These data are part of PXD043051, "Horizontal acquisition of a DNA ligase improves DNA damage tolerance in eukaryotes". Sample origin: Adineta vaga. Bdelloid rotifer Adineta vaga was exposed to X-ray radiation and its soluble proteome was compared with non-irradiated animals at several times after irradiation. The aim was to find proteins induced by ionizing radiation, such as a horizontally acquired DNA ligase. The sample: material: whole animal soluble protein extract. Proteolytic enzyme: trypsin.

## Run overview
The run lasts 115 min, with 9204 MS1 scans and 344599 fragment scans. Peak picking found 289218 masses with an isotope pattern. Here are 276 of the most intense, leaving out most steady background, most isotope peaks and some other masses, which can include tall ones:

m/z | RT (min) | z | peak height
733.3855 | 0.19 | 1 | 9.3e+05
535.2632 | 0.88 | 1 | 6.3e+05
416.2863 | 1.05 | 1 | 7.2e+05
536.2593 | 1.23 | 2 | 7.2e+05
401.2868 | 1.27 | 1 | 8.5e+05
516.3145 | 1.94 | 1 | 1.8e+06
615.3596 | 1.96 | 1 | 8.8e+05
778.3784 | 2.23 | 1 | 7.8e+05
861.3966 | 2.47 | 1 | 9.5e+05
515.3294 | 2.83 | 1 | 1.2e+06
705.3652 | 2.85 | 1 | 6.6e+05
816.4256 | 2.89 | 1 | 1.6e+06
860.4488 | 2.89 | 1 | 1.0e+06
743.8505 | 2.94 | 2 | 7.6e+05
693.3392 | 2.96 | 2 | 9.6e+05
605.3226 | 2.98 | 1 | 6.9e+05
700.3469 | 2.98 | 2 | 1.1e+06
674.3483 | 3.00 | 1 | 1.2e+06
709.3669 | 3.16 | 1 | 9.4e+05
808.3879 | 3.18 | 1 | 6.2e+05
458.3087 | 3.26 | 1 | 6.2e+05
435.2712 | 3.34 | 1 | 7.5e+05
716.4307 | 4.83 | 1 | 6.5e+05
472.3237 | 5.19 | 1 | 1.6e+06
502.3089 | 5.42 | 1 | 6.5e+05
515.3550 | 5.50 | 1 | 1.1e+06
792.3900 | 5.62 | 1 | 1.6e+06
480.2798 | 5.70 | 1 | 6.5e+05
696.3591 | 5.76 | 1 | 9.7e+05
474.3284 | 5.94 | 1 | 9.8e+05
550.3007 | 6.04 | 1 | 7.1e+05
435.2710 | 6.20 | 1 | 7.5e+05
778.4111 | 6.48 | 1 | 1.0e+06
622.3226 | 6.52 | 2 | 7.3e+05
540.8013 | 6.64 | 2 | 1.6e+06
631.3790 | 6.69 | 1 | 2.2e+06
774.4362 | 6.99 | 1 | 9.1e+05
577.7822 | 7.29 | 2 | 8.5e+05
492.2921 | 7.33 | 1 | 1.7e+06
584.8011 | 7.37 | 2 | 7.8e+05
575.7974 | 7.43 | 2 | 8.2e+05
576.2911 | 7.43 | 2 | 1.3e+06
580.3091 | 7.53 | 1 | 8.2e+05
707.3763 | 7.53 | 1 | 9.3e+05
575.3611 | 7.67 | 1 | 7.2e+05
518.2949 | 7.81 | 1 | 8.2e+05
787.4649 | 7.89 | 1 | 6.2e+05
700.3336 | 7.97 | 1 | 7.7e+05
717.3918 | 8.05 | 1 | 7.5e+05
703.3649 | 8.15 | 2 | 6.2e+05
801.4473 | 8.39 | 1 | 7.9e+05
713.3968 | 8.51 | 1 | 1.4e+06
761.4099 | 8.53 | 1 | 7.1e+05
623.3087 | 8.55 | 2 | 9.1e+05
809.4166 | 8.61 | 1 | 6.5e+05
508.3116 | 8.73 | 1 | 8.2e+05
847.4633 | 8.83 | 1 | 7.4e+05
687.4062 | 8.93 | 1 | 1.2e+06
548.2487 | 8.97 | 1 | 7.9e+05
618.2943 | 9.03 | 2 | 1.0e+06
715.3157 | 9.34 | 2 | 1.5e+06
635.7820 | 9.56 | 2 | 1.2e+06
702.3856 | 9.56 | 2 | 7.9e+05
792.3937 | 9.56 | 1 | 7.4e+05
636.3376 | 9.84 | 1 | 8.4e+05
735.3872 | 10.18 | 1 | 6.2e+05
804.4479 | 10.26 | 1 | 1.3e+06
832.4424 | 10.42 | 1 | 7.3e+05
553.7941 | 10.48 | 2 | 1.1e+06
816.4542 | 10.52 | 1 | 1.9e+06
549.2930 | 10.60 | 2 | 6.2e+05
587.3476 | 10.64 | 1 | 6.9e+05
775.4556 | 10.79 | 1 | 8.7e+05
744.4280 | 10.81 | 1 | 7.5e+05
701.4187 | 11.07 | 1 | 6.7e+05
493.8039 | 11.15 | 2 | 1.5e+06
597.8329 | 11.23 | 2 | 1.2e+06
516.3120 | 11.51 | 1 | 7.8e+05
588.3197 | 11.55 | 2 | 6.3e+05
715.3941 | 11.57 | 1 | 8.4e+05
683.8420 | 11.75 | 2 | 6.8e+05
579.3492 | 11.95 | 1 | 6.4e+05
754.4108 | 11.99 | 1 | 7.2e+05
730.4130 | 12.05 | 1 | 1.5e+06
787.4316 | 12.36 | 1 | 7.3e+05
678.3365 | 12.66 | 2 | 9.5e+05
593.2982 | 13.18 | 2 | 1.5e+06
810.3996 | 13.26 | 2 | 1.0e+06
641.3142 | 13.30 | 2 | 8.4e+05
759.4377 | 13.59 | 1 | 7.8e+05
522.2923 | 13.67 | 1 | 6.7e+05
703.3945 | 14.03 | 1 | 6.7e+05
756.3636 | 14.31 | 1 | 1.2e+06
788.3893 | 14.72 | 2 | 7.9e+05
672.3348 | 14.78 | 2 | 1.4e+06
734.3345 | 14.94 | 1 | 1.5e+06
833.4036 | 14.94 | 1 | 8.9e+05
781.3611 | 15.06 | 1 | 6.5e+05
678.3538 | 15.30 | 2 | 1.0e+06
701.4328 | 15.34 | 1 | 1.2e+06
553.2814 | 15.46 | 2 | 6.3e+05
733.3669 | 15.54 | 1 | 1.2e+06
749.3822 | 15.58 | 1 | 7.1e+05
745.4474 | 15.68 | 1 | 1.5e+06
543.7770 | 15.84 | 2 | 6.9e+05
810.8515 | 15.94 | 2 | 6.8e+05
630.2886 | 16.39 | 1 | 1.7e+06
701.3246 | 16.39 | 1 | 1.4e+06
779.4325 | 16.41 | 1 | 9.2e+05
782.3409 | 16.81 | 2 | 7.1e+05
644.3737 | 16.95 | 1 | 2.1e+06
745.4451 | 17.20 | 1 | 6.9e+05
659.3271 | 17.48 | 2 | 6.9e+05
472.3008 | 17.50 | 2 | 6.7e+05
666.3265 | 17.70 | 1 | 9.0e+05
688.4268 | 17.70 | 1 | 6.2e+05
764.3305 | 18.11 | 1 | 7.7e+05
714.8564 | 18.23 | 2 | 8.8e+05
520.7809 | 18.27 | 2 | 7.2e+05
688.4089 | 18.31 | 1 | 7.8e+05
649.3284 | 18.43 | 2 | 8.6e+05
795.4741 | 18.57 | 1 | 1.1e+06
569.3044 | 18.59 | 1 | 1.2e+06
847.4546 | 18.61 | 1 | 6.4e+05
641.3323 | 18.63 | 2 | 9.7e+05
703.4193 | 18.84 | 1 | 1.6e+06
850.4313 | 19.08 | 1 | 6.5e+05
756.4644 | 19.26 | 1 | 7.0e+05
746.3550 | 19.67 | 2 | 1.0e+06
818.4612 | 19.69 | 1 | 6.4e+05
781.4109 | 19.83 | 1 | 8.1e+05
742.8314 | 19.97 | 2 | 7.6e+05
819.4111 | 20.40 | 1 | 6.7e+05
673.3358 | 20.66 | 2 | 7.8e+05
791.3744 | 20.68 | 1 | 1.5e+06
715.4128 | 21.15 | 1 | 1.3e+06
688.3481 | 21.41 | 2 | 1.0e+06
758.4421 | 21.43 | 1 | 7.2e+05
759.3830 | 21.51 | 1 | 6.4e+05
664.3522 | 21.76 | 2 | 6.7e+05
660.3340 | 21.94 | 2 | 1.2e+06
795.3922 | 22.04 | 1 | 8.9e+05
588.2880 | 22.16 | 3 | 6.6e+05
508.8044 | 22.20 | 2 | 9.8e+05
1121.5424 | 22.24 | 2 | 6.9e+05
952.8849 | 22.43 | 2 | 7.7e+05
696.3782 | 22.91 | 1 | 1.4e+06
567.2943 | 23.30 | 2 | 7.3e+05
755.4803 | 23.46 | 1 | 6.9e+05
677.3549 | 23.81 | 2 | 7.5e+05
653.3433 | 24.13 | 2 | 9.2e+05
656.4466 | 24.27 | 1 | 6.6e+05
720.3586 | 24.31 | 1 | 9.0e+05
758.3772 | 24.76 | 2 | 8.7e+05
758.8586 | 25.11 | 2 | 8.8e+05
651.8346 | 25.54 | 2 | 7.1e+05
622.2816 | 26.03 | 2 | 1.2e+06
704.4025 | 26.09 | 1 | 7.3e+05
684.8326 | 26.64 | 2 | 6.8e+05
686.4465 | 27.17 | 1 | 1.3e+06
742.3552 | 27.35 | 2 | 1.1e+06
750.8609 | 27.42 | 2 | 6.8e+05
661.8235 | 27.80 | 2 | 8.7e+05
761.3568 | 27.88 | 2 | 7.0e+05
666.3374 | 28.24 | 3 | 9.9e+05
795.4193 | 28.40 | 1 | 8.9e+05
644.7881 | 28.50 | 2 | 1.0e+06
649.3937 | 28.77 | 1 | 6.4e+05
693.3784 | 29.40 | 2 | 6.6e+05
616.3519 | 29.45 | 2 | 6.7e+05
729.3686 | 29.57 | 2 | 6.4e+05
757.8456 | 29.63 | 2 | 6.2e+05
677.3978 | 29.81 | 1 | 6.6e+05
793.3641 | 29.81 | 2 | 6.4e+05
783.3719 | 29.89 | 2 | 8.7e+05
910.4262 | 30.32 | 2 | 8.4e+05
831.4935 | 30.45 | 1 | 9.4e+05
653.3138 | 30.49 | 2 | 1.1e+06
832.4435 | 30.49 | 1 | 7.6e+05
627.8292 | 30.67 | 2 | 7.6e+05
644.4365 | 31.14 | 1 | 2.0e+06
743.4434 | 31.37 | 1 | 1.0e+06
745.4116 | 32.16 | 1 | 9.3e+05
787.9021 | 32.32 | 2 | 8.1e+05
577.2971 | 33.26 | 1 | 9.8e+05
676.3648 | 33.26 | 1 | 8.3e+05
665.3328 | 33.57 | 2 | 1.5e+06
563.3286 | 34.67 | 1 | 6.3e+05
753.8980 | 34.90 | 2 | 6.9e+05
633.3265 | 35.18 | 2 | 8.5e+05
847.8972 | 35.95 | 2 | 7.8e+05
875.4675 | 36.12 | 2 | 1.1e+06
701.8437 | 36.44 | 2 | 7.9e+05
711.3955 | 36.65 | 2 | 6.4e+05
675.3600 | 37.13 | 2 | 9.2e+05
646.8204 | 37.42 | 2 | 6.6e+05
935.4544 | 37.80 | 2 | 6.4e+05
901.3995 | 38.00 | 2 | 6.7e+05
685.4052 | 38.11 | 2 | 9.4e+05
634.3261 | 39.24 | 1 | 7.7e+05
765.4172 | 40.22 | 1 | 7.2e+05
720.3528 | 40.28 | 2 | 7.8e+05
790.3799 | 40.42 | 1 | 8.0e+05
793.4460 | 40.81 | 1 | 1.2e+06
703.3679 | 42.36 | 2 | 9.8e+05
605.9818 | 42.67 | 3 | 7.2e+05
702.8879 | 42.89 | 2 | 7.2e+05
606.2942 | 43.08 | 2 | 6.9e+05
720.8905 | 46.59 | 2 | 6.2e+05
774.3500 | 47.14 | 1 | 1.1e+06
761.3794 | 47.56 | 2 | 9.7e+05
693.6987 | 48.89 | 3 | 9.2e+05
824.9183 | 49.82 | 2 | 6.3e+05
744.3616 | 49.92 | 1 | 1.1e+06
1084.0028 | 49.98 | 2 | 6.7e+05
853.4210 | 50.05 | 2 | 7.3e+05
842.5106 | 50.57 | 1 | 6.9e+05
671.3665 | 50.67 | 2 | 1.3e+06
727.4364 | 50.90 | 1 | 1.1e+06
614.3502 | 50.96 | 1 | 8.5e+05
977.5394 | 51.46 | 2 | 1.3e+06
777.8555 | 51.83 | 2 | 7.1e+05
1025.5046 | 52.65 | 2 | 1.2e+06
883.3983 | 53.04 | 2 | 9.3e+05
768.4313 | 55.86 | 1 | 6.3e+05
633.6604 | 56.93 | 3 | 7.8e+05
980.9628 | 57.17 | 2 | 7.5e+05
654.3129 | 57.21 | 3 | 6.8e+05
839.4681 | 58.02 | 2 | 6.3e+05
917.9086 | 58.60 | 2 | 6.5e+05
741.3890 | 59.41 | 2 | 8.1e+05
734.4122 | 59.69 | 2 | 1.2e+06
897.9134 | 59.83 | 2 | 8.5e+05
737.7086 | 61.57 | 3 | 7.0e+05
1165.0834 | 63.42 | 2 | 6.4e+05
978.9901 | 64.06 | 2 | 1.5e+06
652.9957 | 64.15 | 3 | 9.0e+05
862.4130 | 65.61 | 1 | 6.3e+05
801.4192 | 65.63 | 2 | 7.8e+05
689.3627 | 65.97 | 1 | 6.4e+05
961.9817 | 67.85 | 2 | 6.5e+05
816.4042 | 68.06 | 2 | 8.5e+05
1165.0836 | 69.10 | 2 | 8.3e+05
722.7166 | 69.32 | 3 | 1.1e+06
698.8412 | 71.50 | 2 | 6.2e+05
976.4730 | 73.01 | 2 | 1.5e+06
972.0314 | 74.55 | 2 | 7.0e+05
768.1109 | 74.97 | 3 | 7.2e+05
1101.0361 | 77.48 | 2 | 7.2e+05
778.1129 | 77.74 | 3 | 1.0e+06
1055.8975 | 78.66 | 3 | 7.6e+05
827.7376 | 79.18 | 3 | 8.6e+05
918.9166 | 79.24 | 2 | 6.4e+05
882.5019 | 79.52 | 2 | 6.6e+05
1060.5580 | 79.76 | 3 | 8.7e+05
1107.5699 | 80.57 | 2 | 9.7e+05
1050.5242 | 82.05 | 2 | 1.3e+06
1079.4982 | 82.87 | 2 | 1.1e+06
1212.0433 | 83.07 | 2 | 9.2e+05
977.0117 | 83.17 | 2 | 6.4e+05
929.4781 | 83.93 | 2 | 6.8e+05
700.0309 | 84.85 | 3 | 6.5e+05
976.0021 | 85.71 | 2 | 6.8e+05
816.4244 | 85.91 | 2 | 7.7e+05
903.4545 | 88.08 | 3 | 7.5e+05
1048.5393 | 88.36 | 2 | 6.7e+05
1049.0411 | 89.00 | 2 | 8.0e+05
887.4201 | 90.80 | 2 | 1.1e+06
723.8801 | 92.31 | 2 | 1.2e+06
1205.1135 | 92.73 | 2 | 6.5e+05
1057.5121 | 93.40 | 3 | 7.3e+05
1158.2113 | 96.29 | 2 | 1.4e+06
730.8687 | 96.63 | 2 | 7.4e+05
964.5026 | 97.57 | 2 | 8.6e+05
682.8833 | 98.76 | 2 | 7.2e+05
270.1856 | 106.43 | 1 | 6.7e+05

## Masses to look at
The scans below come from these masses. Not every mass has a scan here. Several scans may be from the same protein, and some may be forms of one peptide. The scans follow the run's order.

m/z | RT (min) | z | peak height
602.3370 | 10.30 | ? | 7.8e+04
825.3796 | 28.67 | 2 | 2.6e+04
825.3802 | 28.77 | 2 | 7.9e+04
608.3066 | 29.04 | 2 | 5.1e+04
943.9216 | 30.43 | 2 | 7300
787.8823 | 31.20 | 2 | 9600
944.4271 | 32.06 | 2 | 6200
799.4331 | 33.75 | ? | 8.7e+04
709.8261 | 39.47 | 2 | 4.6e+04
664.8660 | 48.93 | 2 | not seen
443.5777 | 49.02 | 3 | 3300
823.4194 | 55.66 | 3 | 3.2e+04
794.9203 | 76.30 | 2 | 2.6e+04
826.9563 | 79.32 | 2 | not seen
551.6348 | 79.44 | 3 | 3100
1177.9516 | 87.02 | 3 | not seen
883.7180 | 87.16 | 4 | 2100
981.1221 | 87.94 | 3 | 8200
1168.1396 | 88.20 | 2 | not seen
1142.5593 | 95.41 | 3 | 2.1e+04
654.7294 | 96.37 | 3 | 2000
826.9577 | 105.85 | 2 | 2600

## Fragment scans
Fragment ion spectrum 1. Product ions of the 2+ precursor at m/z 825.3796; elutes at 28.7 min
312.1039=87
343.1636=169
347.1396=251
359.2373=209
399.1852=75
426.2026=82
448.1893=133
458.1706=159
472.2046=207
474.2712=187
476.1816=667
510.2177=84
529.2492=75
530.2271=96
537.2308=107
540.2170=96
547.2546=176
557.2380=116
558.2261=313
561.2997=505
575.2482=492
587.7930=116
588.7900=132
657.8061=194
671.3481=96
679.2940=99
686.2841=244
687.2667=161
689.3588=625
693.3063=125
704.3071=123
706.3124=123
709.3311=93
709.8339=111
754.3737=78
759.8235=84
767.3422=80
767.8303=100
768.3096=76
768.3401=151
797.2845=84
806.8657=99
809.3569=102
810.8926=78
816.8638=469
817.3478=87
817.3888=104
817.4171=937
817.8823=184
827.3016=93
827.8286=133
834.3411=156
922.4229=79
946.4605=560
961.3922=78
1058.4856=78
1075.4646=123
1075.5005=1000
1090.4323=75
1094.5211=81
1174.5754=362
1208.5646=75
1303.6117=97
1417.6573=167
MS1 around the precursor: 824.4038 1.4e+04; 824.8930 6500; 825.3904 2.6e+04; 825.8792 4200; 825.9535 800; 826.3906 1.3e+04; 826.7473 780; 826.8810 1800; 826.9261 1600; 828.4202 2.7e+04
Ranked matches:
1) [Carbamidomethyl]-AMSEVEEQQSDAIR | 60%
2) AM[Carbamidomethyl]SEVEEQQSDAIR | 10%
3) none of these | 30%
Annotated peaks (top candidate):
347.1396,b3
359.2373,y3
448.1893,a4
458.1706,b4-H2O
474.2712,y4
476.1816,b4
529.2492,y9-H2O^2
547.2546,a5
557.2380,b5-H2O
561.2997,y5
575.2482,b5
587.7930,y10^2
671.3481,y6-H2O
686.2841,b6-H2O
689.3588,y6
816.8638,precursor-NH3^2
817.4171,y7
946.4605,y8
961.3922,b8
1058.4856,y9-NH3
1075.5005,y9
1174.5754,y10
1303.6117,y11

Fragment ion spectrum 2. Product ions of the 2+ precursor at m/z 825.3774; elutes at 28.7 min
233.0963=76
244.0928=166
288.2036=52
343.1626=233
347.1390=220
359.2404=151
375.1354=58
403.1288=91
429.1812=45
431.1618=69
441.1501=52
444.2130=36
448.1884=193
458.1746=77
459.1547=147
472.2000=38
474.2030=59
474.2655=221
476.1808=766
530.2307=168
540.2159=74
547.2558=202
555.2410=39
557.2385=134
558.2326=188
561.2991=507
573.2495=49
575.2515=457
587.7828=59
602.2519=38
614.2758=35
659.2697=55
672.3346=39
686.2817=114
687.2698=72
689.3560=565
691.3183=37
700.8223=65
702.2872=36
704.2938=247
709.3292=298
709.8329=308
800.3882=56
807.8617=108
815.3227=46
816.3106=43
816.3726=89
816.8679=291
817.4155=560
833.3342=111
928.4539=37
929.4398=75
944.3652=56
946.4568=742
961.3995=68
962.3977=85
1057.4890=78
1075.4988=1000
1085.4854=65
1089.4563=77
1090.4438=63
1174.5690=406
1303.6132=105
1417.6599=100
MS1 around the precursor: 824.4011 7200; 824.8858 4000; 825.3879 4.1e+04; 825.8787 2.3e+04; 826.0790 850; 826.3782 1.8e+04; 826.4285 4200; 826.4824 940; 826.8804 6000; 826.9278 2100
Ranked matches:
1) [Carbamidomethyl]-AMSEVEEQQSDAIR | 45%
2) AM[Carbamidomethyl]SEVEEQQSDAIR | 20%
3) none of these | 35%
Annotated peaks (top candidate):
288.2036,y2
347.1390,b3
359.2404,y3
448.1884,a4
458.1746,b4-H2O
474.2655,y4
476.1808,b4
547.2558,a5
557.2385,b5-H2O
561.2991,y5
575.2515,b5
587.7828,y10^2
672.3346,y6-NH3
686.2817,b6-H2O
689.3560,y6
704.2938,b6
800.3882,y7-NH3
815.3227,b7-H2O
816.3726,precursor-H2O^2
816.8679,precursor-NH3^2
817.4155,y7
833.3342,b7
928.4539,y8-H2O
929.4398,y8-NH3
944.3652,b8-NH3
946.4568,y8
961.3995,b8
1057.4890,y9-H2O
1075.4988,y9
1089.4563,b9
1174.5690,y10
1303.6132,y11

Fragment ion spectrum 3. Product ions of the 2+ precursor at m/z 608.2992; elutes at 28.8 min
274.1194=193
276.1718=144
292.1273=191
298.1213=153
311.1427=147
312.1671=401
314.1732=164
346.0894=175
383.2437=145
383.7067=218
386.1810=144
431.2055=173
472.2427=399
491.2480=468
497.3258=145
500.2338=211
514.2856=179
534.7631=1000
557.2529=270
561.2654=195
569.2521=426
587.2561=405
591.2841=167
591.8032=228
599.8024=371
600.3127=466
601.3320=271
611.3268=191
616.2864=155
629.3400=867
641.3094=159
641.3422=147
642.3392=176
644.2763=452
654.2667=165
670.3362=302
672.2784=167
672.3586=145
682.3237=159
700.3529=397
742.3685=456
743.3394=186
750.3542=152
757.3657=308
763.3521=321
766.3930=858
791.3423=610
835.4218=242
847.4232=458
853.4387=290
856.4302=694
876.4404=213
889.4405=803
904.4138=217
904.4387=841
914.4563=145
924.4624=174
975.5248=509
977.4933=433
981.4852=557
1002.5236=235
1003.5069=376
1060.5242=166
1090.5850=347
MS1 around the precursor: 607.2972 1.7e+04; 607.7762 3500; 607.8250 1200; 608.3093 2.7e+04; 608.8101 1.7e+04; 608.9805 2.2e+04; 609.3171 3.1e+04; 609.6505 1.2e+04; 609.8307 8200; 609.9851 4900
Ranked matches:
1) FSGASHGFIVGH | 99%
Annotated peaks:
274.1194,b3-H2O
292.1273,b3
312.1671,y3
383.7067,y7^2
491.2480,y10^2
534.7631,y11^2
569.2521,b6-H2O
587.2561,b6
616.2864,a7
629.3400,y6
644.2763,b7
763.3521,a8
766.3930,y7
791.3423,b8
835.4218,y8-H2O
853.4387,y8
876.4404,a9
904.4387,b9
924.4624,y9
981.4852,y10
1003.5069,b10
1060.5242,b11

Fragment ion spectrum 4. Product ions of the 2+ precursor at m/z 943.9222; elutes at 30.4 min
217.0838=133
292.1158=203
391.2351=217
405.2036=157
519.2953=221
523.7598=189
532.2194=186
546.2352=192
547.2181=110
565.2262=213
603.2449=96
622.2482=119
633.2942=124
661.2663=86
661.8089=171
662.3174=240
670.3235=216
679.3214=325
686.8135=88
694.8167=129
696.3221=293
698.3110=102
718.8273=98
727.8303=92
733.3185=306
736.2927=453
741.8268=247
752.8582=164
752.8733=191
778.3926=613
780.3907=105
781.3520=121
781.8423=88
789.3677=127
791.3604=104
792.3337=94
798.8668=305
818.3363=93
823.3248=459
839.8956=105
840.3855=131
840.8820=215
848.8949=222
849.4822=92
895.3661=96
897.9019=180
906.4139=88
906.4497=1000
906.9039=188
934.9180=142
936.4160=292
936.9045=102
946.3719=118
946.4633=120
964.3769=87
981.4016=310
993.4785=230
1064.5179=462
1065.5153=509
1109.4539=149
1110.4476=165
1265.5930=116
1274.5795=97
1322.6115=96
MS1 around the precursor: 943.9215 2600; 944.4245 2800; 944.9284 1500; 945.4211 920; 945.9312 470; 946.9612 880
Ranked matches:
1) KYVQC[Carbamidomethyl]VQSASNGC[Carbamidomethyl]ITDG | 99%
Annotated peaks:
217.0838,int TD
292.1158,y3
391.2351,b3
405.2036,y4
519.2953,b4
523.7598,b9-H2O^2
547.2181,y5-H2O
565.2262,y5
622.2482,y6
633.2942,b11^2
661.8089,b12^2
679.3214,b5
733.3185,b13-NH3^2
736.2927,y7
741.8268,b13^2
778.3926,b6
789.3677,b14-H2O^2
823.3248,y8
839.8956,b15-H2O^2
840.3855,b15-NH3^2
840.8820,b15-NH3^2 M+1
848.8949,b15^2
897.9019,b16-NH3^2
906.4139,b16^2
906.4497,b7
934.9180,precursor-H2O^2
964.3769,y10-NH3
981.4016,y10
993.4785,b8
1064.5179,b9
1065.5153,b9 M+1
1109.4539,y11
1110.4476,y11 M+1
1265.5930,b11
1322.6115,b12

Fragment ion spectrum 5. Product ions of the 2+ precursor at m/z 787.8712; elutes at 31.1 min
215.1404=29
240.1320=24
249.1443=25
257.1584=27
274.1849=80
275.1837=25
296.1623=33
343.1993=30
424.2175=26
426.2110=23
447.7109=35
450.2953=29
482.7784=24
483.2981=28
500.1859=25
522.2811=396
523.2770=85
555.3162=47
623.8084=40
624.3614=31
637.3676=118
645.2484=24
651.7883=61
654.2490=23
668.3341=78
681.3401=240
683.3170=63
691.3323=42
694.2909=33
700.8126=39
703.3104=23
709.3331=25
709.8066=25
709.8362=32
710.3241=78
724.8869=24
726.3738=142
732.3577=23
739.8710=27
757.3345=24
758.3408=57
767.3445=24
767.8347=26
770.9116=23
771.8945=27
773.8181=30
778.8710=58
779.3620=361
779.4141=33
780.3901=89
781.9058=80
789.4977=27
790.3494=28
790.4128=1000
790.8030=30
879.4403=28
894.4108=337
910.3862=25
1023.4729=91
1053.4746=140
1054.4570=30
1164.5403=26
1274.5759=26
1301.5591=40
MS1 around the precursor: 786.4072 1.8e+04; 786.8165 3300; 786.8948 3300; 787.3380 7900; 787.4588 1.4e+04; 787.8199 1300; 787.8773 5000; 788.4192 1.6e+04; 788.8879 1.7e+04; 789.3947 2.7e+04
Ranked matches:
1) RHIDQEDFMEVR | 90%
Annotated peaks:
257.1584,y2-NH3
274.1849,y2
447.7109,b7^2
522.2811,b4
681.3401,y5
700.8126,b11^2
709.8362,y11^2
778.8710,precursor-H2O^2
779.3620,precursor-NH3^2
894.4108,b7
1023.4729,b8-H2O
1053.4746,y8
1301.5591,b10

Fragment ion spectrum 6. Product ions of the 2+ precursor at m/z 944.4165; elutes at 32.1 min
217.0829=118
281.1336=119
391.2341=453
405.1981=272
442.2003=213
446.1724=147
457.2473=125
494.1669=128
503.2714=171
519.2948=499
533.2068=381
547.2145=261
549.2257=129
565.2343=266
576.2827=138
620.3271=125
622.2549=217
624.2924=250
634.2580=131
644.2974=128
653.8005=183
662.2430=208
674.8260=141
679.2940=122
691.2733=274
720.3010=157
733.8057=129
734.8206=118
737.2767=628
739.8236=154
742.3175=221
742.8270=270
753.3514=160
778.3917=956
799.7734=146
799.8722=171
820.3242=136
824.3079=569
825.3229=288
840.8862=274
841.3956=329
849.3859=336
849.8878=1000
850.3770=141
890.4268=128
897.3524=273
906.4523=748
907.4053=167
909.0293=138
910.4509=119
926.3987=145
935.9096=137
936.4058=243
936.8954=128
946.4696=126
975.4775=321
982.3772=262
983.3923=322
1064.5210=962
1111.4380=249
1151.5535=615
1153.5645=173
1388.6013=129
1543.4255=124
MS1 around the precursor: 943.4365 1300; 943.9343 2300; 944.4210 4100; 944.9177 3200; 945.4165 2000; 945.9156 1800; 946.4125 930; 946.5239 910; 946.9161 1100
Against scan 4, the neutral mass is about 0.99 Da heavier. Recurring here: scan 4's b3, b4, b6, b7, b9, y4, y5 and y6. Moved by the same mass, divided by the ion's charge: that scan's b13^2 to 742.3175, b15^2 to 849.3859, y7 to 737.2767, y8 to 824.3079, y10 to 982.3772.
Ranked matches:
1) KYVQC[Carbamidomethyl]VQSASN[Deamidated]GC[Carbamidomethyl]ITDG | 98%
Annotated peaks:
217.0829,int TD
391.2341,b3
405.1981,y4
446.1724,int N[Deamidated]GC[Carbamidomethyl]I
519.2948,b4
547.2145,y5-H2O
565.2343,y5
576.2827,b10^2
622.2549,y6
733.8057,b13-NH3^2
737.2767,y7
742.3175,b13^2
778.3917,b6
824.3079,y8
849.3859,b15^2
906.4523,b7
935.9096,precursor-NH3^2
936.4058,precursor-NH3^2 M+1
975.4775,b8-H2O
982.3772,y10
1064.5210,b9
1151.5535,b10

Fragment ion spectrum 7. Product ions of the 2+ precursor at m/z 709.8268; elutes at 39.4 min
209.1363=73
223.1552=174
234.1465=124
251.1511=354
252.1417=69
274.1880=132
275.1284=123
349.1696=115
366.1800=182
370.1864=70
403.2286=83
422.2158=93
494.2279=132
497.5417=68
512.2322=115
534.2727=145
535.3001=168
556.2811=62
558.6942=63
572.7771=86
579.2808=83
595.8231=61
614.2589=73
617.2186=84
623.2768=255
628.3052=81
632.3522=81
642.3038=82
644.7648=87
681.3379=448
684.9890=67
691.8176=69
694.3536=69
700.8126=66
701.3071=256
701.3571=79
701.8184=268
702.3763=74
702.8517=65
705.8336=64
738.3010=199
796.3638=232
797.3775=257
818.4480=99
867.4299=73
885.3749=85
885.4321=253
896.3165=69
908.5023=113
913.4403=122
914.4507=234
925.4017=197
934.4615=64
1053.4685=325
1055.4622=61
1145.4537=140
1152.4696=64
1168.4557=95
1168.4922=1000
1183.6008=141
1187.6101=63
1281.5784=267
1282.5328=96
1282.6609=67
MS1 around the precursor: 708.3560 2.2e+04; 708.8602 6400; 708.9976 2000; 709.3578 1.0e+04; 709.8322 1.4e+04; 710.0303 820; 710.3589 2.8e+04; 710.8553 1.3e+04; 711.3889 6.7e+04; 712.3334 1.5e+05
Against scan 5, the neutral mass is about 156.09 Da lighter. Shared peaks include scan 5's y2, y5 and y8. Shifted by that mass: scan 5's b10 to 1145.4537 (b9 here).
Ranked matches:
1) HIDQEDFMEVR | 99%
Annotated peaks:
223.1552,a2
251.1511,b2
274.1880,y2
366.1800,b3
403.2286,y3
494.2279,b4
534.2727,y4
614.2589,b10-NH3^2
623.2768,b5
681.3379,y5
700.8126,precursor-H2O^2
701.3071,precursor-NH3^2
738.3010,b6
796.3638,y6
885.3749,b7
925.4017,y7
1053.4685,y8
1145.4537,b9
1168.4922,y9
1281.5784,y10

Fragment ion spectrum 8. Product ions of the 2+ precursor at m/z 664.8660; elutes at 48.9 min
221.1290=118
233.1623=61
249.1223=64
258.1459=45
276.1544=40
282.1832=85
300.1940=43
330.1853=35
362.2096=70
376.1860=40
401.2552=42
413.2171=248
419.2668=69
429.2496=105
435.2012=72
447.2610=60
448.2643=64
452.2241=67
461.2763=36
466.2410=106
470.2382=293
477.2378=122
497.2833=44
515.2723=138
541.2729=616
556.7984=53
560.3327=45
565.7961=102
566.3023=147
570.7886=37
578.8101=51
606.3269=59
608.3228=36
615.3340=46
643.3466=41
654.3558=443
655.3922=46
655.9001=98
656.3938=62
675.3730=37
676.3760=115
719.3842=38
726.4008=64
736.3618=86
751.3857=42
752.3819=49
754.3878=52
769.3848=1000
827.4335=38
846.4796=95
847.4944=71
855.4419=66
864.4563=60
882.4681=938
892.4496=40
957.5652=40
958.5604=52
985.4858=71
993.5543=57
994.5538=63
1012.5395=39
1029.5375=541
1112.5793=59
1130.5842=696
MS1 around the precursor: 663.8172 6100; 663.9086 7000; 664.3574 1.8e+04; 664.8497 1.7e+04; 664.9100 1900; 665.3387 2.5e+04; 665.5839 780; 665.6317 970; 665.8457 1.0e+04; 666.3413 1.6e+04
Ranked matches:
1) VVTFIDLAGHEK | 99%
Annotated peaks:
221.1290,int TF-CO
249.1223,int TF
258.1459,y2-H2O
276.1544,y2
282.1832,b3-H2O
300.1940,b3
362.2096,int TFI
376.1860,int FID
413.2171,y3
419.2668,a4
429.2496,b4-H2O
447.2610,b4
452.2241,y4-H2O
461.2763,int VTFI
470.2382,y4
477.2378,int TFID
515.2723,y9^2
541.2729,y5
565.7961,y10^2
606.3269,y11-H2O^2
615.3340,y11^2
654.3558,y6
675.3730,b6
769.3848,y7
864.4563,y8-H2O
882.4681,y8
1029.5375,y9
1112.5793,y10-H2O
1130.5842,y10

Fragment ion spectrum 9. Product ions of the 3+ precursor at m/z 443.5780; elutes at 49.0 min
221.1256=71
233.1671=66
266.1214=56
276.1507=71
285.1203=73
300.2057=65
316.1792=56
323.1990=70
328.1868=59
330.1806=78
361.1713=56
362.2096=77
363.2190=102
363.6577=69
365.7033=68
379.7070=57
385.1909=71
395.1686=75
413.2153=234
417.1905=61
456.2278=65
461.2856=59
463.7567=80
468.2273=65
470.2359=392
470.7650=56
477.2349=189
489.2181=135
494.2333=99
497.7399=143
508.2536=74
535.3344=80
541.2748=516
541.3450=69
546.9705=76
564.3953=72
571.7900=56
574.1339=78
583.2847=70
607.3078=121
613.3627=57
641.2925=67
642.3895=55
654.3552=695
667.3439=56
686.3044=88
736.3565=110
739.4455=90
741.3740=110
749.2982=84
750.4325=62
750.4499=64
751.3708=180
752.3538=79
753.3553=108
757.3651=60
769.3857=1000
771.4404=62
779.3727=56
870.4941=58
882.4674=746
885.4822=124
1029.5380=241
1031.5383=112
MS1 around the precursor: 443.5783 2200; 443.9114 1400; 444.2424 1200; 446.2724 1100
The same neutral mass as scan 8, in a different charge state and at about the same time. The peaks in common include that scan's y2, y3, y4, y5, y6, y7, y8 and y9.
Ranked matches:
1) VVTFIDLAGHEK | 99%
Annotated peaks:
276.1507,y2
362.2096,int TFI
385.1909,y7^2
395.1686,int AGHE
413.2153,y3
470.2359,y4
477.2349,int TFID
541.2748,y5
654.3552,y6
751.3708,y7-H2O
752.3538,y7-NH3
769.3857,y7
882.4674,y8
1029.5380,y9

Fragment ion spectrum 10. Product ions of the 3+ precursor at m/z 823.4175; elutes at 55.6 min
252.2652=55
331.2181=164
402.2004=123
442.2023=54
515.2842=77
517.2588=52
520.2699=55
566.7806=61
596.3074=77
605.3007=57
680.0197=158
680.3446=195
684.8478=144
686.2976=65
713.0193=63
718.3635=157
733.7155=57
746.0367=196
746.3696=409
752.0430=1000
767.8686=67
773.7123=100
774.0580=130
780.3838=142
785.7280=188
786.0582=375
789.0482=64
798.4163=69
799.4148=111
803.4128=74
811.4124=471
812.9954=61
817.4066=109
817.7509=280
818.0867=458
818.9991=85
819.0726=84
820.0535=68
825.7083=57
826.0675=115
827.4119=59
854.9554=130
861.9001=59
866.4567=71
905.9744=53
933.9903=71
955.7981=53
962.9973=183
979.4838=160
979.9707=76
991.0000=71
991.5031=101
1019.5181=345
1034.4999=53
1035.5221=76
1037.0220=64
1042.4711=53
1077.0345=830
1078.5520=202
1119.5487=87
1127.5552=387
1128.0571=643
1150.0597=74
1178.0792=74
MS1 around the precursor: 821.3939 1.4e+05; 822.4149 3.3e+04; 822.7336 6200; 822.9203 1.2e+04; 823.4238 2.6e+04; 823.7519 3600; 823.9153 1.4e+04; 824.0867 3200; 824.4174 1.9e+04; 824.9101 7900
Ranked matches:
1) LTTN[Deamidated]GGGGTLNLHVSDEELIDRR | 95%
Annotated peaks:
331.2181,y2
566.7806,y9^2
684.8478,y11^2
752.0430,y21^3
798.4163,y13^2
817.4066,precursor-H2O^3
817.7509,precursor-NH3^3
818.0867,precursor-NH3^3 M+1
854.9554,y14^2
933.9903,y16^2
991.0000,y18^2
991.5031,y18^2 M+1
1019.5181,y19^2
1077.0345,y20^2
1127.5552,y21^2
1128.0571,y21^2 M+1
1178.0792,y22^2

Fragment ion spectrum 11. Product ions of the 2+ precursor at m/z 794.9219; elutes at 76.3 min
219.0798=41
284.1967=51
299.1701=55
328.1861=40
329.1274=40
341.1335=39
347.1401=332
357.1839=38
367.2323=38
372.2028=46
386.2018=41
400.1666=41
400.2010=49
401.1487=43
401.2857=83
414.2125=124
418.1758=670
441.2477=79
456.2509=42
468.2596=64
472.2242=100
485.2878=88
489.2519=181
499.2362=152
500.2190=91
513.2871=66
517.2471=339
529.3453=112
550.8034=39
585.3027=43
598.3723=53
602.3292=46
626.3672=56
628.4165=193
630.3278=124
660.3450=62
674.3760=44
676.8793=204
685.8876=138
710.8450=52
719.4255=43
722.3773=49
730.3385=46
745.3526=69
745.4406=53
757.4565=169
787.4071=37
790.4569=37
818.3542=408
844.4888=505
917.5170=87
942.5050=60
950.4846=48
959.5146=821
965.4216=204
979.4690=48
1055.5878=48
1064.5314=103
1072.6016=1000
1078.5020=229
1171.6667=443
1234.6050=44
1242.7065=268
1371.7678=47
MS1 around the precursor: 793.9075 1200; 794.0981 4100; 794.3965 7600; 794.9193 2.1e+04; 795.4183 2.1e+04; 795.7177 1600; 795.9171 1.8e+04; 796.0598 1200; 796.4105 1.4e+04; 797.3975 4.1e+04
Ranked matches:
1) SMQAVLDSEVQLLR | 99%
Annotated peaks:
219.0798,b2
284.1967,int AVL
299.1701,int QAV
328.1861,int VLD
329.1274,b3-H2O
347.1401,b3
400.1666,b4-H2O
401.1487,b4-NH3
401.2857,y3
418.1758,b4
489.2519,a5
499.2362,b5-H2O
500.2190,b5-NH3
517.2471,b5
529.3453,y4
602.3292,a6
628.4165,y5
630.3278,b6
676.8793,y12-H2O^2
685.8876,y12^2
745.3526,b7
757.4565,y6
844.4888,y7
959.5146,y8
1072.6016,y9
1171.6667,y10
1242.7065,y11

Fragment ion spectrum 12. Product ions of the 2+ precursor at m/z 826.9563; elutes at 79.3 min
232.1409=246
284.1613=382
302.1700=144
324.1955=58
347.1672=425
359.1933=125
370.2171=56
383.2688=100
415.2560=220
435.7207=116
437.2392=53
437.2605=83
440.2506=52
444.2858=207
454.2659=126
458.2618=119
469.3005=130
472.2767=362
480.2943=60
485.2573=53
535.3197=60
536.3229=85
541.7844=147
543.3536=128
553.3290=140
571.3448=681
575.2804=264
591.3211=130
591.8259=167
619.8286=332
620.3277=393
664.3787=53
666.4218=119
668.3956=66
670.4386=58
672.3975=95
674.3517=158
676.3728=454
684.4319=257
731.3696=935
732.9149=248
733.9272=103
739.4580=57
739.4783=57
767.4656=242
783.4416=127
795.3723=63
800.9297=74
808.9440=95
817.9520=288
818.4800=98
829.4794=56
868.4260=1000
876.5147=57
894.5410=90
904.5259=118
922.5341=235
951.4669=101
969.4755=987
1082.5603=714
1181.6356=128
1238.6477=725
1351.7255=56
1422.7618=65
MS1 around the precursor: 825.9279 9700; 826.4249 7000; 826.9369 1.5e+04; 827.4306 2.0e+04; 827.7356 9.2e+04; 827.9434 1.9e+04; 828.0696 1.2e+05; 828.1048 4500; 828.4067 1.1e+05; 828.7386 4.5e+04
Ranked matches:
1) STLLGVLTHGVLDDGR | 99%
Annotated peaks:
232.1409,y2
284.1613,b3-H2O
302.1700,b3
347.1672,y3
383.2688,int LLGV
415.2560,b4
444.2858,a5
454.2659,b5-H2O
472.2767,b5
541.7844,y10^2
543.3536,a6
553.3290,b6-H2O
571.3448,b6
575.2804,y5
591.3211,y11^2
591.8259,y11^2 M+1
619.8286,y12^2
620.3277,y12^2 M+1
666.4218,b7-H2O
674.3517,y6
676.3728,y13^2
684.4319,b7
731.3696,y7
732.9149,y14^2
767.4656,b8-H2O
783.4416,y15^2
817.9520,precursor-H2O^2
868.4260,y8
894.5410,a9
904.5259,b9-H2O
922.5341,b9
951.4669,y9-H2O
969.4755,y9
1082.5603,y10
1181.6356,y11
1238.6477,y12
1351.7255,y13

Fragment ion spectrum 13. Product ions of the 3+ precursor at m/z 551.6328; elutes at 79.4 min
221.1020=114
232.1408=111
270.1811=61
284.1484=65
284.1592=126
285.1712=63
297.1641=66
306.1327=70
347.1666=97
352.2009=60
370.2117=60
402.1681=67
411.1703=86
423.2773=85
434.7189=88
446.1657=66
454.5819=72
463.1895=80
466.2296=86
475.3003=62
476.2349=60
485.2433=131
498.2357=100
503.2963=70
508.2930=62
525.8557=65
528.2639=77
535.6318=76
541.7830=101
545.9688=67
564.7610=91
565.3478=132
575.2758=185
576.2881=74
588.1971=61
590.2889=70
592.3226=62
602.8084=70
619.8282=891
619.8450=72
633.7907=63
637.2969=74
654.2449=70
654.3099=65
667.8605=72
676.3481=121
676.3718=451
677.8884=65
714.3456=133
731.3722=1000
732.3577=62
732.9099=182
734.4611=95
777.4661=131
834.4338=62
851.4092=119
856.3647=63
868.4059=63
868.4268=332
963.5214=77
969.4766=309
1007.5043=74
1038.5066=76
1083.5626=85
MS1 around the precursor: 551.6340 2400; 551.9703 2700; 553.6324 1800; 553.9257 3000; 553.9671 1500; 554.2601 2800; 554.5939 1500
The same neutral mass as scan 12, in a different charge state and at about the same time. Shared peaks include that scan's y5, y7, y8, y9, y10^2, y12^2, y13^2 and y14^2.
Ranked matches:
1) STLLGVLTHGVLDDGR | 90%
Annotated peaks:
232.1408,y2
270.1811,int LGV
284.1592,b3-H2O
347.1666,y3
352.2009,int LTH
434.7189,y8^2
476.2349,y9-H2O^2
485.2433,y9^2
541.7830,y10^2
545.9688,precursor-NH3^3
575.2758,y5
619.8282,y12^2
667.8605,y13-NH3^2
676.3718,y13^2
714.3456,y7-NH3
731.3722,y7
732.9099,y14^2
851.4092,y8-NH3
868.4268,y8
969.4766,y9

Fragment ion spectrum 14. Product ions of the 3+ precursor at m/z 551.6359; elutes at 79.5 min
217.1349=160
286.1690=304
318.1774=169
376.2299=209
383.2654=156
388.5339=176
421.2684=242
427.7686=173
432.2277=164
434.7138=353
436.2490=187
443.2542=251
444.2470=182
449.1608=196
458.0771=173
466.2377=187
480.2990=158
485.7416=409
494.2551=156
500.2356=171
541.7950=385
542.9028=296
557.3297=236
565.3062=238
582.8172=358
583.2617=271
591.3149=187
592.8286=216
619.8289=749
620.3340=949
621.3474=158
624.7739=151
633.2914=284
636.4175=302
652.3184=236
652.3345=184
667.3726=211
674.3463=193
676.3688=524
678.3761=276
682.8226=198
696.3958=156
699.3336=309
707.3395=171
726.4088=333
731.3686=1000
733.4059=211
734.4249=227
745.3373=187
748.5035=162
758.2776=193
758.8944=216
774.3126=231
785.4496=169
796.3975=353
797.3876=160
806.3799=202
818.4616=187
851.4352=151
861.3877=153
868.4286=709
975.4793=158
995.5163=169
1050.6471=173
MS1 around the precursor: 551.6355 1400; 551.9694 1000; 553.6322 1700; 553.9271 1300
The same precursor as scan 13 and at about the same time. Shared peaks include that scan's y7, y8, y8^2, y12^2 and y13^2.
Ranked matches:
1) STLLGVLTHGVLDDGR | 90%
Annotated peaks:
383.2654,int LLGV
434.7138,y8^2
591.3149,y11^2
619.8289,y12^2
620.3340,y12^2 M+1
667.3726,y13-H2O^2
674.3463,y6
676.3688,y13^2
731.3686,y7
868.4286,y8

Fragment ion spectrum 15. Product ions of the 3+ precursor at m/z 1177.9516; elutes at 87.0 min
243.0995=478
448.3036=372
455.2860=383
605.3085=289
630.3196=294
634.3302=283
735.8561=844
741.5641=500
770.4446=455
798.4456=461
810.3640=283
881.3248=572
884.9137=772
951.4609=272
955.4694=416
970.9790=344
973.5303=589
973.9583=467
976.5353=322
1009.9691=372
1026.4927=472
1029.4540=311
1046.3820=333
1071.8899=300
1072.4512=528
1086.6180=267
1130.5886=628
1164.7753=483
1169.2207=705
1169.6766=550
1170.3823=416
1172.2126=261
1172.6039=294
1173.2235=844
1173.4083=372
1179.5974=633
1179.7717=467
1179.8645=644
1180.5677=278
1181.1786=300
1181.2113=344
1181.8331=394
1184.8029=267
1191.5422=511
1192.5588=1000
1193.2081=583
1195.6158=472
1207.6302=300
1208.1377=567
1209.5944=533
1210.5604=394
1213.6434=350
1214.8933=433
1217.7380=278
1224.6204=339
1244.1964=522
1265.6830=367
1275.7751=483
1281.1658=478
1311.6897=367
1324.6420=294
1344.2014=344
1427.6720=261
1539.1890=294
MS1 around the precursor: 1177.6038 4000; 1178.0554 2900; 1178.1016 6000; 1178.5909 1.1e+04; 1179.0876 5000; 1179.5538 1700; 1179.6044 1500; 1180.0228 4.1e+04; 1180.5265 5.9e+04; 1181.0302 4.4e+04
Ranked matches:
1) FSGASHGFIVGHIC[Carbamidomethyl]PEAAVGGPIALIQNGDIISVK | 60%
2) none of these | 40%
Annotated peaks:
735.8561,b14^2
973.5303,y9
1026.4927,b21^2
1086.6180,y10
1344.2014,b27^2

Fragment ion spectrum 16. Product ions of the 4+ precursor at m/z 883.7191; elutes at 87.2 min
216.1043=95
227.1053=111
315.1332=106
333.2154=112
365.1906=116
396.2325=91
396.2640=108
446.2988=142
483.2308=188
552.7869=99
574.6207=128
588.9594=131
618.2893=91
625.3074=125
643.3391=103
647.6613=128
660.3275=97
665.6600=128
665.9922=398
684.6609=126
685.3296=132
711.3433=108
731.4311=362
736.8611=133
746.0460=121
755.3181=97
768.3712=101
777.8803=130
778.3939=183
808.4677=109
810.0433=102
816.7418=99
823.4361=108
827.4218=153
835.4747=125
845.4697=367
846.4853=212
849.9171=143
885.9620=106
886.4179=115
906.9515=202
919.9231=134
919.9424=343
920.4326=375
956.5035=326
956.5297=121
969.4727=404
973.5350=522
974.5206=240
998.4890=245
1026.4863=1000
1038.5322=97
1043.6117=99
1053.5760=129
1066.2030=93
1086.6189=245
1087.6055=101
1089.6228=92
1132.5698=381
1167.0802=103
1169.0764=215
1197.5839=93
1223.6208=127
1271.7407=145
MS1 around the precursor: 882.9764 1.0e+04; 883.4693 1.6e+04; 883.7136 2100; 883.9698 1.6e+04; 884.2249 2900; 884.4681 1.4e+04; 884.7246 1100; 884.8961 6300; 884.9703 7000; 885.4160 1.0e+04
Ranked matches:
1) FSGASHGFIVGHIC[Carbamidomethyl]PEAAVGGPIALIQNGDIISVK | 90%
Annotated peaks:
227.1053,int PE
333.2154,y3
446.2988,y4
665.6600,b20^3
684.6609,b21^3
731.4311,y7
778.3939,b24^3
845.4697,y8
886.4179,b9-H2O
919.9424,b18^2
956.5035,y9-NH3
969.4727,b19^2
973.5350,y9
1026.4863,b21^2
1086.6189,y10
1167.0802,b24^2
1197.5839,b12
1223.6208,b25^2

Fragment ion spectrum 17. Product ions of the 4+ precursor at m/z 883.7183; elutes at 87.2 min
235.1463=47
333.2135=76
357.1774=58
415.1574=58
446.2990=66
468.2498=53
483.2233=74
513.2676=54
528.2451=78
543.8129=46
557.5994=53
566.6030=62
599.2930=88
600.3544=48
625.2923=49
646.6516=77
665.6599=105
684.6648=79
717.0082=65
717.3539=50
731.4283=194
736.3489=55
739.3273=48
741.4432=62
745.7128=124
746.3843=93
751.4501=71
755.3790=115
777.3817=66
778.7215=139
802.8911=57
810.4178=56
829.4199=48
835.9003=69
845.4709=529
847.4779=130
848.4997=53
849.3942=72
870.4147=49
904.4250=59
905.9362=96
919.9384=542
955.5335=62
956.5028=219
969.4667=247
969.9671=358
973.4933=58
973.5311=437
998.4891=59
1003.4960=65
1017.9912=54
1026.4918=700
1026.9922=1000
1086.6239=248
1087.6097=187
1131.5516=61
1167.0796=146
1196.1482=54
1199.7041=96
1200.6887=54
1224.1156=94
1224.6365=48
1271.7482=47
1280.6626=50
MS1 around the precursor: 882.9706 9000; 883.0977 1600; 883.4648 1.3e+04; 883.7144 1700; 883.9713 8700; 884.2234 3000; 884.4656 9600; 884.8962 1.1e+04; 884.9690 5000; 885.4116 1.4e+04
Same precursor as scan 16 and at about the same time. The peaks in common include that scan's b21^3, b24^2, y3, y4, y7, y8, y9 and y10.
Ranked matches:
1) FSGASHGFIVGHIC[Carbamidomethyl]PEAAVGGPIALIQNGDIISVK | 90%
Annotated peaks:
333.2135,y3
415.1574,int QNGD
446.2990,y4
543.8129,y10^2
599.2930,b12^2
600.3544,y11^2
646.6516,b19^3
665.6599,b20^3
684.6648,b21^3
717.0082,b22^3
731.4283,y7
845.4709,y8
904.4250,b9
919.9384,b18^2
955.5335,y9-H2O
956.5028,y9-NH3
969.4667,b19^2
969.9671,b19^2 M+1
973.5311,y9
1003.4960,b10
1026.4918,b21^2
1026.9922,b21^2 M+1
1086.6239,y10
1131.5516,b23^2
1167.0796,b24^2
1199.7041,y11

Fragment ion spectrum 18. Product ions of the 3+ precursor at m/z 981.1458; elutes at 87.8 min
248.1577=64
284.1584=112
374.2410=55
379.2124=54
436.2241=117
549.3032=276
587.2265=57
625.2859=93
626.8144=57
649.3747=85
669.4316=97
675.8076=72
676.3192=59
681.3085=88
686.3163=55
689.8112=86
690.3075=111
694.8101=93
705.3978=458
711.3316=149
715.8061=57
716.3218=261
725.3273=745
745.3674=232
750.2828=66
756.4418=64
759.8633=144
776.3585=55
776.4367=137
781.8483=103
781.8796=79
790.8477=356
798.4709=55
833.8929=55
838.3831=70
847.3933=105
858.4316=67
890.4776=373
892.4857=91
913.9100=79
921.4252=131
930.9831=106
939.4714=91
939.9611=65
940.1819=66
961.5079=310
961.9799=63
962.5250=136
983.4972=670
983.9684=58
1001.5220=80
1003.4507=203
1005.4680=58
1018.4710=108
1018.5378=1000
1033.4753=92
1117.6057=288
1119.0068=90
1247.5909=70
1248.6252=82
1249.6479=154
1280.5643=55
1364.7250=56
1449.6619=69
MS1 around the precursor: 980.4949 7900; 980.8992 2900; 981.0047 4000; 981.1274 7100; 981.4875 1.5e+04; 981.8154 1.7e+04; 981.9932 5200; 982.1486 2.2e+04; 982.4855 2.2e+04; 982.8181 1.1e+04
Ranked matches:
1) TTVFGMTGHAPDYAMLMVGANAGVIGMTK | 99%
Annotated peaks:
248.1577,y2
284.1584,b3-H2O
436.2241,y4
549.3032,y5
689.8112,b13^2
690.3075,b13^2 M+1
705.3978,y7
716.3218,b14-H2O^2
725.3273,b14^2
776.4367,y8
781.8483,b15-H2O^2
790.8477,b15^2
838.3831,b16-H2O^2
847.3933,b16^2
890.4776,y9
961.5079,y10
1001.5220,y11-NH3
1003.4507,b10
1018.5378,y11
1117.6057,y12
1119.0068,b22^2
1248.6252,y13
1449.6619,b14

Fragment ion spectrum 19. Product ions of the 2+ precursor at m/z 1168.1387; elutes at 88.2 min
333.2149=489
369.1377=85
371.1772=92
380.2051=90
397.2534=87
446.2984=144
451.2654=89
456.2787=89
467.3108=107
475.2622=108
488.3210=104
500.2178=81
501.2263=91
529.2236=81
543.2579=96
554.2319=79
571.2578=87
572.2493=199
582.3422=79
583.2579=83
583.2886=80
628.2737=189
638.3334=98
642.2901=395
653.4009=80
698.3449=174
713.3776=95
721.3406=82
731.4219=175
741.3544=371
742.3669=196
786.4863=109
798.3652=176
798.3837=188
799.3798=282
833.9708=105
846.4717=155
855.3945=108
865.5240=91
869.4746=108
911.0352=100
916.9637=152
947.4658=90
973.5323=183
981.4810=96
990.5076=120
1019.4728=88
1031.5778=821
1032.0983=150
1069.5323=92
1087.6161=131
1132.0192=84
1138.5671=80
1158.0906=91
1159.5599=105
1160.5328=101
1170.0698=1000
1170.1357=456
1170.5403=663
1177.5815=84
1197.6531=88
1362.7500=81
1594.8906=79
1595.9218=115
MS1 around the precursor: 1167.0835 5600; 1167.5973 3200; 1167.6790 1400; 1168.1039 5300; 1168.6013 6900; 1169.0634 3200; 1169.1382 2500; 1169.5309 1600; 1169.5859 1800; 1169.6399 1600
Relative to scan 17, this peptide measures about 1196.58 Da lighter. Shared peaks include scan 17's y3, y4, y7 and y9.
Ranked matches:
1) IC[Carbamidomethyl]PEAAVGGPIALIQNGDIISVK | 99%
Annotated peaks:
333.2149,y3
371.1772,b3
446.2984,y4
500.2178,b4
543.2579,a5
571.2578,b5
642.2901,b6
731.4219,y7
741.3544,b7
798.3837,b8
855.3945,b9
973.5323,y9
1031.5778,y21^2
1362.7500,b14
1594.8906,y16

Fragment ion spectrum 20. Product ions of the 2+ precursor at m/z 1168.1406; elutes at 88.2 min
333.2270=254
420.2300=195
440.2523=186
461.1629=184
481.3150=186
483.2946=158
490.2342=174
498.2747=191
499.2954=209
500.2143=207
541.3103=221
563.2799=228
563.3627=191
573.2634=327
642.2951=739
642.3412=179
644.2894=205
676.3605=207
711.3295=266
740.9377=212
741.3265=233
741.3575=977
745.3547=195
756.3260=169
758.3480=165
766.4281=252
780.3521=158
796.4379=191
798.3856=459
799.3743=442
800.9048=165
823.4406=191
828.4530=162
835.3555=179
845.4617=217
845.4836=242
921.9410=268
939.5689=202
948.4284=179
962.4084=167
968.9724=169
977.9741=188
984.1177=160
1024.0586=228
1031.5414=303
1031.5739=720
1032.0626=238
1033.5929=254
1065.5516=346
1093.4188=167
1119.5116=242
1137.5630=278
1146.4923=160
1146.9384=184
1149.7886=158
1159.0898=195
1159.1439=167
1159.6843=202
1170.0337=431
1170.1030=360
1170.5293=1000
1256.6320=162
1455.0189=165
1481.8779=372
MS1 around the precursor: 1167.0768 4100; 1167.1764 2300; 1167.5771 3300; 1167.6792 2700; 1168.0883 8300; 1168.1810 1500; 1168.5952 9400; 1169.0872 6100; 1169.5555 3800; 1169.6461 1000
Ranked matches:
1) IC[Carbamidomethyl]PEAAVGGPIALIQNGDIISVK | 30%
2) none of these | 70%
Annotated peaks:
500.2143,b4
642.2951,b6
740.9377,y14^2
741.3575,b7
798.3856,b8
828.4530,y8-NH3
845.4836,y8
1031.5739,y21^2
1065.5516,b11
1159.1439,precursor-H2O^2

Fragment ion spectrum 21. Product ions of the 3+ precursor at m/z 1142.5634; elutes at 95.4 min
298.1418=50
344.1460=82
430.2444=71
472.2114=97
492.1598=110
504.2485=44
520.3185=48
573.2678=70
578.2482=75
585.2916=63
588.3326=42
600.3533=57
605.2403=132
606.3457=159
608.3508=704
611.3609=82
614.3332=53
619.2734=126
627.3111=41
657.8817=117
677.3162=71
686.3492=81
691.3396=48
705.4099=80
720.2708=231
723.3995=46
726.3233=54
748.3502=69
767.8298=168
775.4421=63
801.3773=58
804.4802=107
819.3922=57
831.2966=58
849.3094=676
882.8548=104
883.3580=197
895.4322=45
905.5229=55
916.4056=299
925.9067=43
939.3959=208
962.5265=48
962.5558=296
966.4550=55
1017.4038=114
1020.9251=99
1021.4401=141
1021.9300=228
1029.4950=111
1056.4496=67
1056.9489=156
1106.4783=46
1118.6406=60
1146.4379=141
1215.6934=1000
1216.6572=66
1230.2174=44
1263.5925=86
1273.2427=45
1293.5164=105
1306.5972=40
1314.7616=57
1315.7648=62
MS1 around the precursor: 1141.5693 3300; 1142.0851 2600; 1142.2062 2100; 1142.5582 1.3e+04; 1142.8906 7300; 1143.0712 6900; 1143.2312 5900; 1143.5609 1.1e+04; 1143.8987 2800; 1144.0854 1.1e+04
Ranked matches:
1) MEAC[Carbamidomethyl]LDEPAEFQIDDLYAVPGVGTVVSGTTLK | 90%
Annotated peaks:
298.1418,int EPA
344.1460,int IDD
492.1598,b4
504.2485,int FQID
573.2678,int PAEFQ
588.3326,y6-H2O
605.2403,b5
606.3457,y6
608.3508,y13^2
657.8817,y14^2
686.3492,int PAEFQI
705.4099,y7
720.2708,b6
804.4802,y8
831.2966,b7-H2O
849.3094,b7
905.5229,y9
962.5558,y10
1017.4038,b9
1118.6406,y12
1146.4379,b10
1215.6934,y13
1293.5164,b11
1314.7616,y14
1315.7648,y14 M+1

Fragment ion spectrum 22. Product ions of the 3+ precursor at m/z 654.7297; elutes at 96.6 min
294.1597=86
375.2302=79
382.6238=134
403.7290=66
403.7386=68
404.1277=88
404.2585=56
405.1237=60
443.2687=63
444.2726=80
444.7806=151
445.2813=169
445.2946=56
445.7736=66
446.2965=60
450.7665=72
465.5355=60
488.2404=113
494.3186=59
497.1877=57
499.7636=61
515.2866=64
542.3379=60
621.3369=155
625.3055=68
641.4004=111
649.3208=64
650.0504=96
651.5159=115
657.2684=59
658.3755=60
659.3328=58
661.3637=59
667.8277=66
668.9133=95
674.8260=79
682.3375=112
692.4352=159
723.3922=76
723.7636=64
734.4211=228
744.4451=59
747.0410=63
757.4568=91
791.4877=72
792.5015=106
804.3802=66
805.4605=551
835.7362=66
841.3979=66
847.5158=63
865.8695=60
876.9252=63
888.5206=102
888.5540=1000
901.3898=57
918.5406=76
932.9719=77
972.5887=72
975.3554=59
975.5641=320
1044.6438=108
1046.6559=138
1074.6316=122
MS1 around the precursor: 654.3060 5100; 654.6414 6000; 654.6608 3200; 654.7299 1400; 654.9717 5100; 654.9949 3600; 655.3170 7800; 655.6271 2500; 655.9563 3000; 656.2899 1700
Ranked matches:
1) EHLGLALALGVPVFVVVTK | 99%
Annotated peaks:
443.2687,int VPVF
444.7806,y8^2
445.2813,int VFVV
446.2965,y4
450.7665,b9-H2O^2
494.3186,y9^2
542.3379,int PVFVV
621.3369,b6
641.4004,int PVFVVV
692.4352,y6
734.4211,b7
805.4605,b8
888.5540,y8
918.5406,b9
975.5641,b10
1044.6438,y10
1074.6316,b11

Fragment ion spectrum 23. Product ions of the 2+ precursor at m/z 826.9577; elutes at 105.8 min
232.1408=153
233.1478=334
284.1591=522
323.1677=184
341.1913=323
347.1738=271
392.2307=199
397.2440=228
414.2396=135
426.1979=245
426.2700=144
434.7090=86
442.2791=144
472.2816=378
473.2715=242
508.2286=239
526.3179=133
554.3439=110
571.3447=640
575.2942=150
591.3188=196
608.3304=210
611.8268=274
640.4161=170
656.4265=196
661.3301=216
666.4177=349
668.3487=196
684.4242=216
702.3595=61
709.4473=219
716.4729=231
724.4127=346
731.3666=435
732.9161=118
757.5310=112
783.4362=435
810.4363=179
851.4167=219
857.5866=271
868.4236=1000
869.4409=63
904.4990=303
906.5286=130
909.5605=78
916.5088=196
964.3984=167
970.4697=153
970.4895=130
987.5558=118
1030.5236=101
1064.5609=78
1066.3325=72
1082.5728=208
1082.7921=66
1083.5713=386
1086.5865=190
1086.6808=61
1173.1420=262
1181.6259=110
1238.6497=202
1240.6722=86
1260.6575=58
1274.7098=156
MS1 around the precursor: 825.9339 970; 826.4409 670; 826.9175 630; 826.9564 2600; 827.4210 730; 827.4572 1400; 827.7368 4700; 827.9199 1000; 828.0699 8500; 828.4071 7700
The same precursor as scan 12, but 27 min later. The peaks in common include that scan's y7, y8, y10, y11, y11^2, y12, y14^2 and y15^2.
Ranked matches:
1) STLLGVLTHGVLDDGR | 99%
Annotated peaks:
232.1408,y2
284.1591,b3-H2O
347.1738,y3
397.2440,b4-H2O
426.1979,y8-NH3^2
434.7090,y8^2
472.2816,b5
571.3447,b6
591.3188,y11^2
666.4177,b7-H2O
684.4242,b7
724.4127,y14-NH3^2
731.3666,y7
732.9161,y14^2
783.4362,y15^2
851.4167,y8-NH3
868.4236,y8
1064.5609,y10-H2O
1082.5728,y10
1181.6259,y11
1238.6497,y12

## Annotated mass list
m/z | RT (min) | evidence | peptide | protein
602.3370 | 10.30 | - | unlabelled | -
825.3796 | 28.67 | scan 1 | [Carbamidomethyl]-AMSEVEEQQSDAIR (uncertain) | GTP-binding protein 1 (A0A813UAM5), if the peptide is right
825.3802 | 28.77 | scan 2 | [Carbamidomethyl]-AMSEVEEQQSDAIR (only a guess) | GTP-binding protein 1 (A0A813UAM5), if the peptide is right
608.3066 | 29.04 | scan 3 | FSGASHGFIVGH | IlvD
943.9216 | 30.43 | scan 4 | KYVQC[Carbamidomethyl]VQSASNGC[Carbamidomethyl]ITDG | IlvD
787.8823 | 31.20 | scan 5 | RHIDQEDFMEVR | GTP-binding protein 1 (A0A813UAM5)
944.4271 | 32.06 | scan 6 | KYVQC[Carbamidomethyl]VQSASN[Deamidated]GC[Carbamidomethyl]ITDG | IlvD
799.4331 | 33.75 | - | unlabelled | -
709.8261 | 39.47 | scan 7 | HIDQEDFMEVR | GTP-binding protein 1 (A0A813UAM5)
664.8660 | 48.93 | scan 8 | VVTFIDLAGHEK | GTP-binding protein 1 (A0A813UAM5)
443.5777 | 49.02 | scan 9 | VVTFIDLAGHEK | GTP-binding protein 1 (A0A813UAM5)
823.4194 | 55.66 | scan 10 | LTTN[Deamidated]GGGGTLNLHVSDEELIDRR | IlvD
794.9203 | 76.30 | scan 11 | SMQAVLDSEVQLLR | GTP-binding protein 1 (A0A813UAM5)
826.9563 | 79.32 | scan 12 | STLLGVLTHGVLDDGR | GTP-binding protein 1 (A0A813UAM5)
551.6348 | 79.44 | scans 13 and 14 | STLLGVLTHGVLDDGR | GTP-binding protein 1 (A0A813UAM5)
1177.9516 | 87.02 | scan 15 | FSGASHGFIVGHIC[Carbamidomethyl]PEAAVGGPIALIQNGDIISVK (uncertain) | IlvD, if the peptide is right
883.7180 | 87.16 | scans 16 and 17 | FSGASHGFIVGHIC[Carbamidomethyl]PEAAVGGPIALIQNGDIISVK | IlvD
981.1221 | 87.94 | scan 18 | TTVFGMTGHAPDYAMLMVGANAGVIGMTK | GTP-binding protein 1 (A0A813UAM5)
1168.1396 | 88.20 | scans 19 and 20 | IC[Carbamidomethyl]PEAAVGGPIALIQNGDIISVK | IlvD
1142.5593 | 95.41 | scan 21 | MEAC[Carbamidomethyl]LDEPAEFQIDDLYAVPGVGTVVSGTTLK | a variant or close relative of GTP-binding protein 1 (A0A813UAM5)
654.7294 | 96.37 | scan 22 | EHLGLALALGVPVFVVVTK | GTP-binding protein 1 (A0A813UAM5)
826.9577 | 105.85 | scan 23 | STLLGVLTHGVLDDGR | GTP-binding protein 1 (A0A813UAM5)

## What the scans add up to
- Scans 3, 4, 6, 10, 16, 17 and 19: 5 peptides of dihydroxy-acid dehydratase (IlvD, A0A4Y5R903, Adineta vaga). These scans cover residues 498-555 and 574-590 of its 590 residues. Scans 15 and 20 may belong here too.
- Scans 5, 7, 8, 9, 11, 12, 13, 14, 18, 21, 22 and 23: 8 peptides of GTP-binding protein 1 (EDS130_LOCUS6050, A0A813UAM5, Adineta ricciae) or of its close relatives. Scans 1 and 2 may belong here too.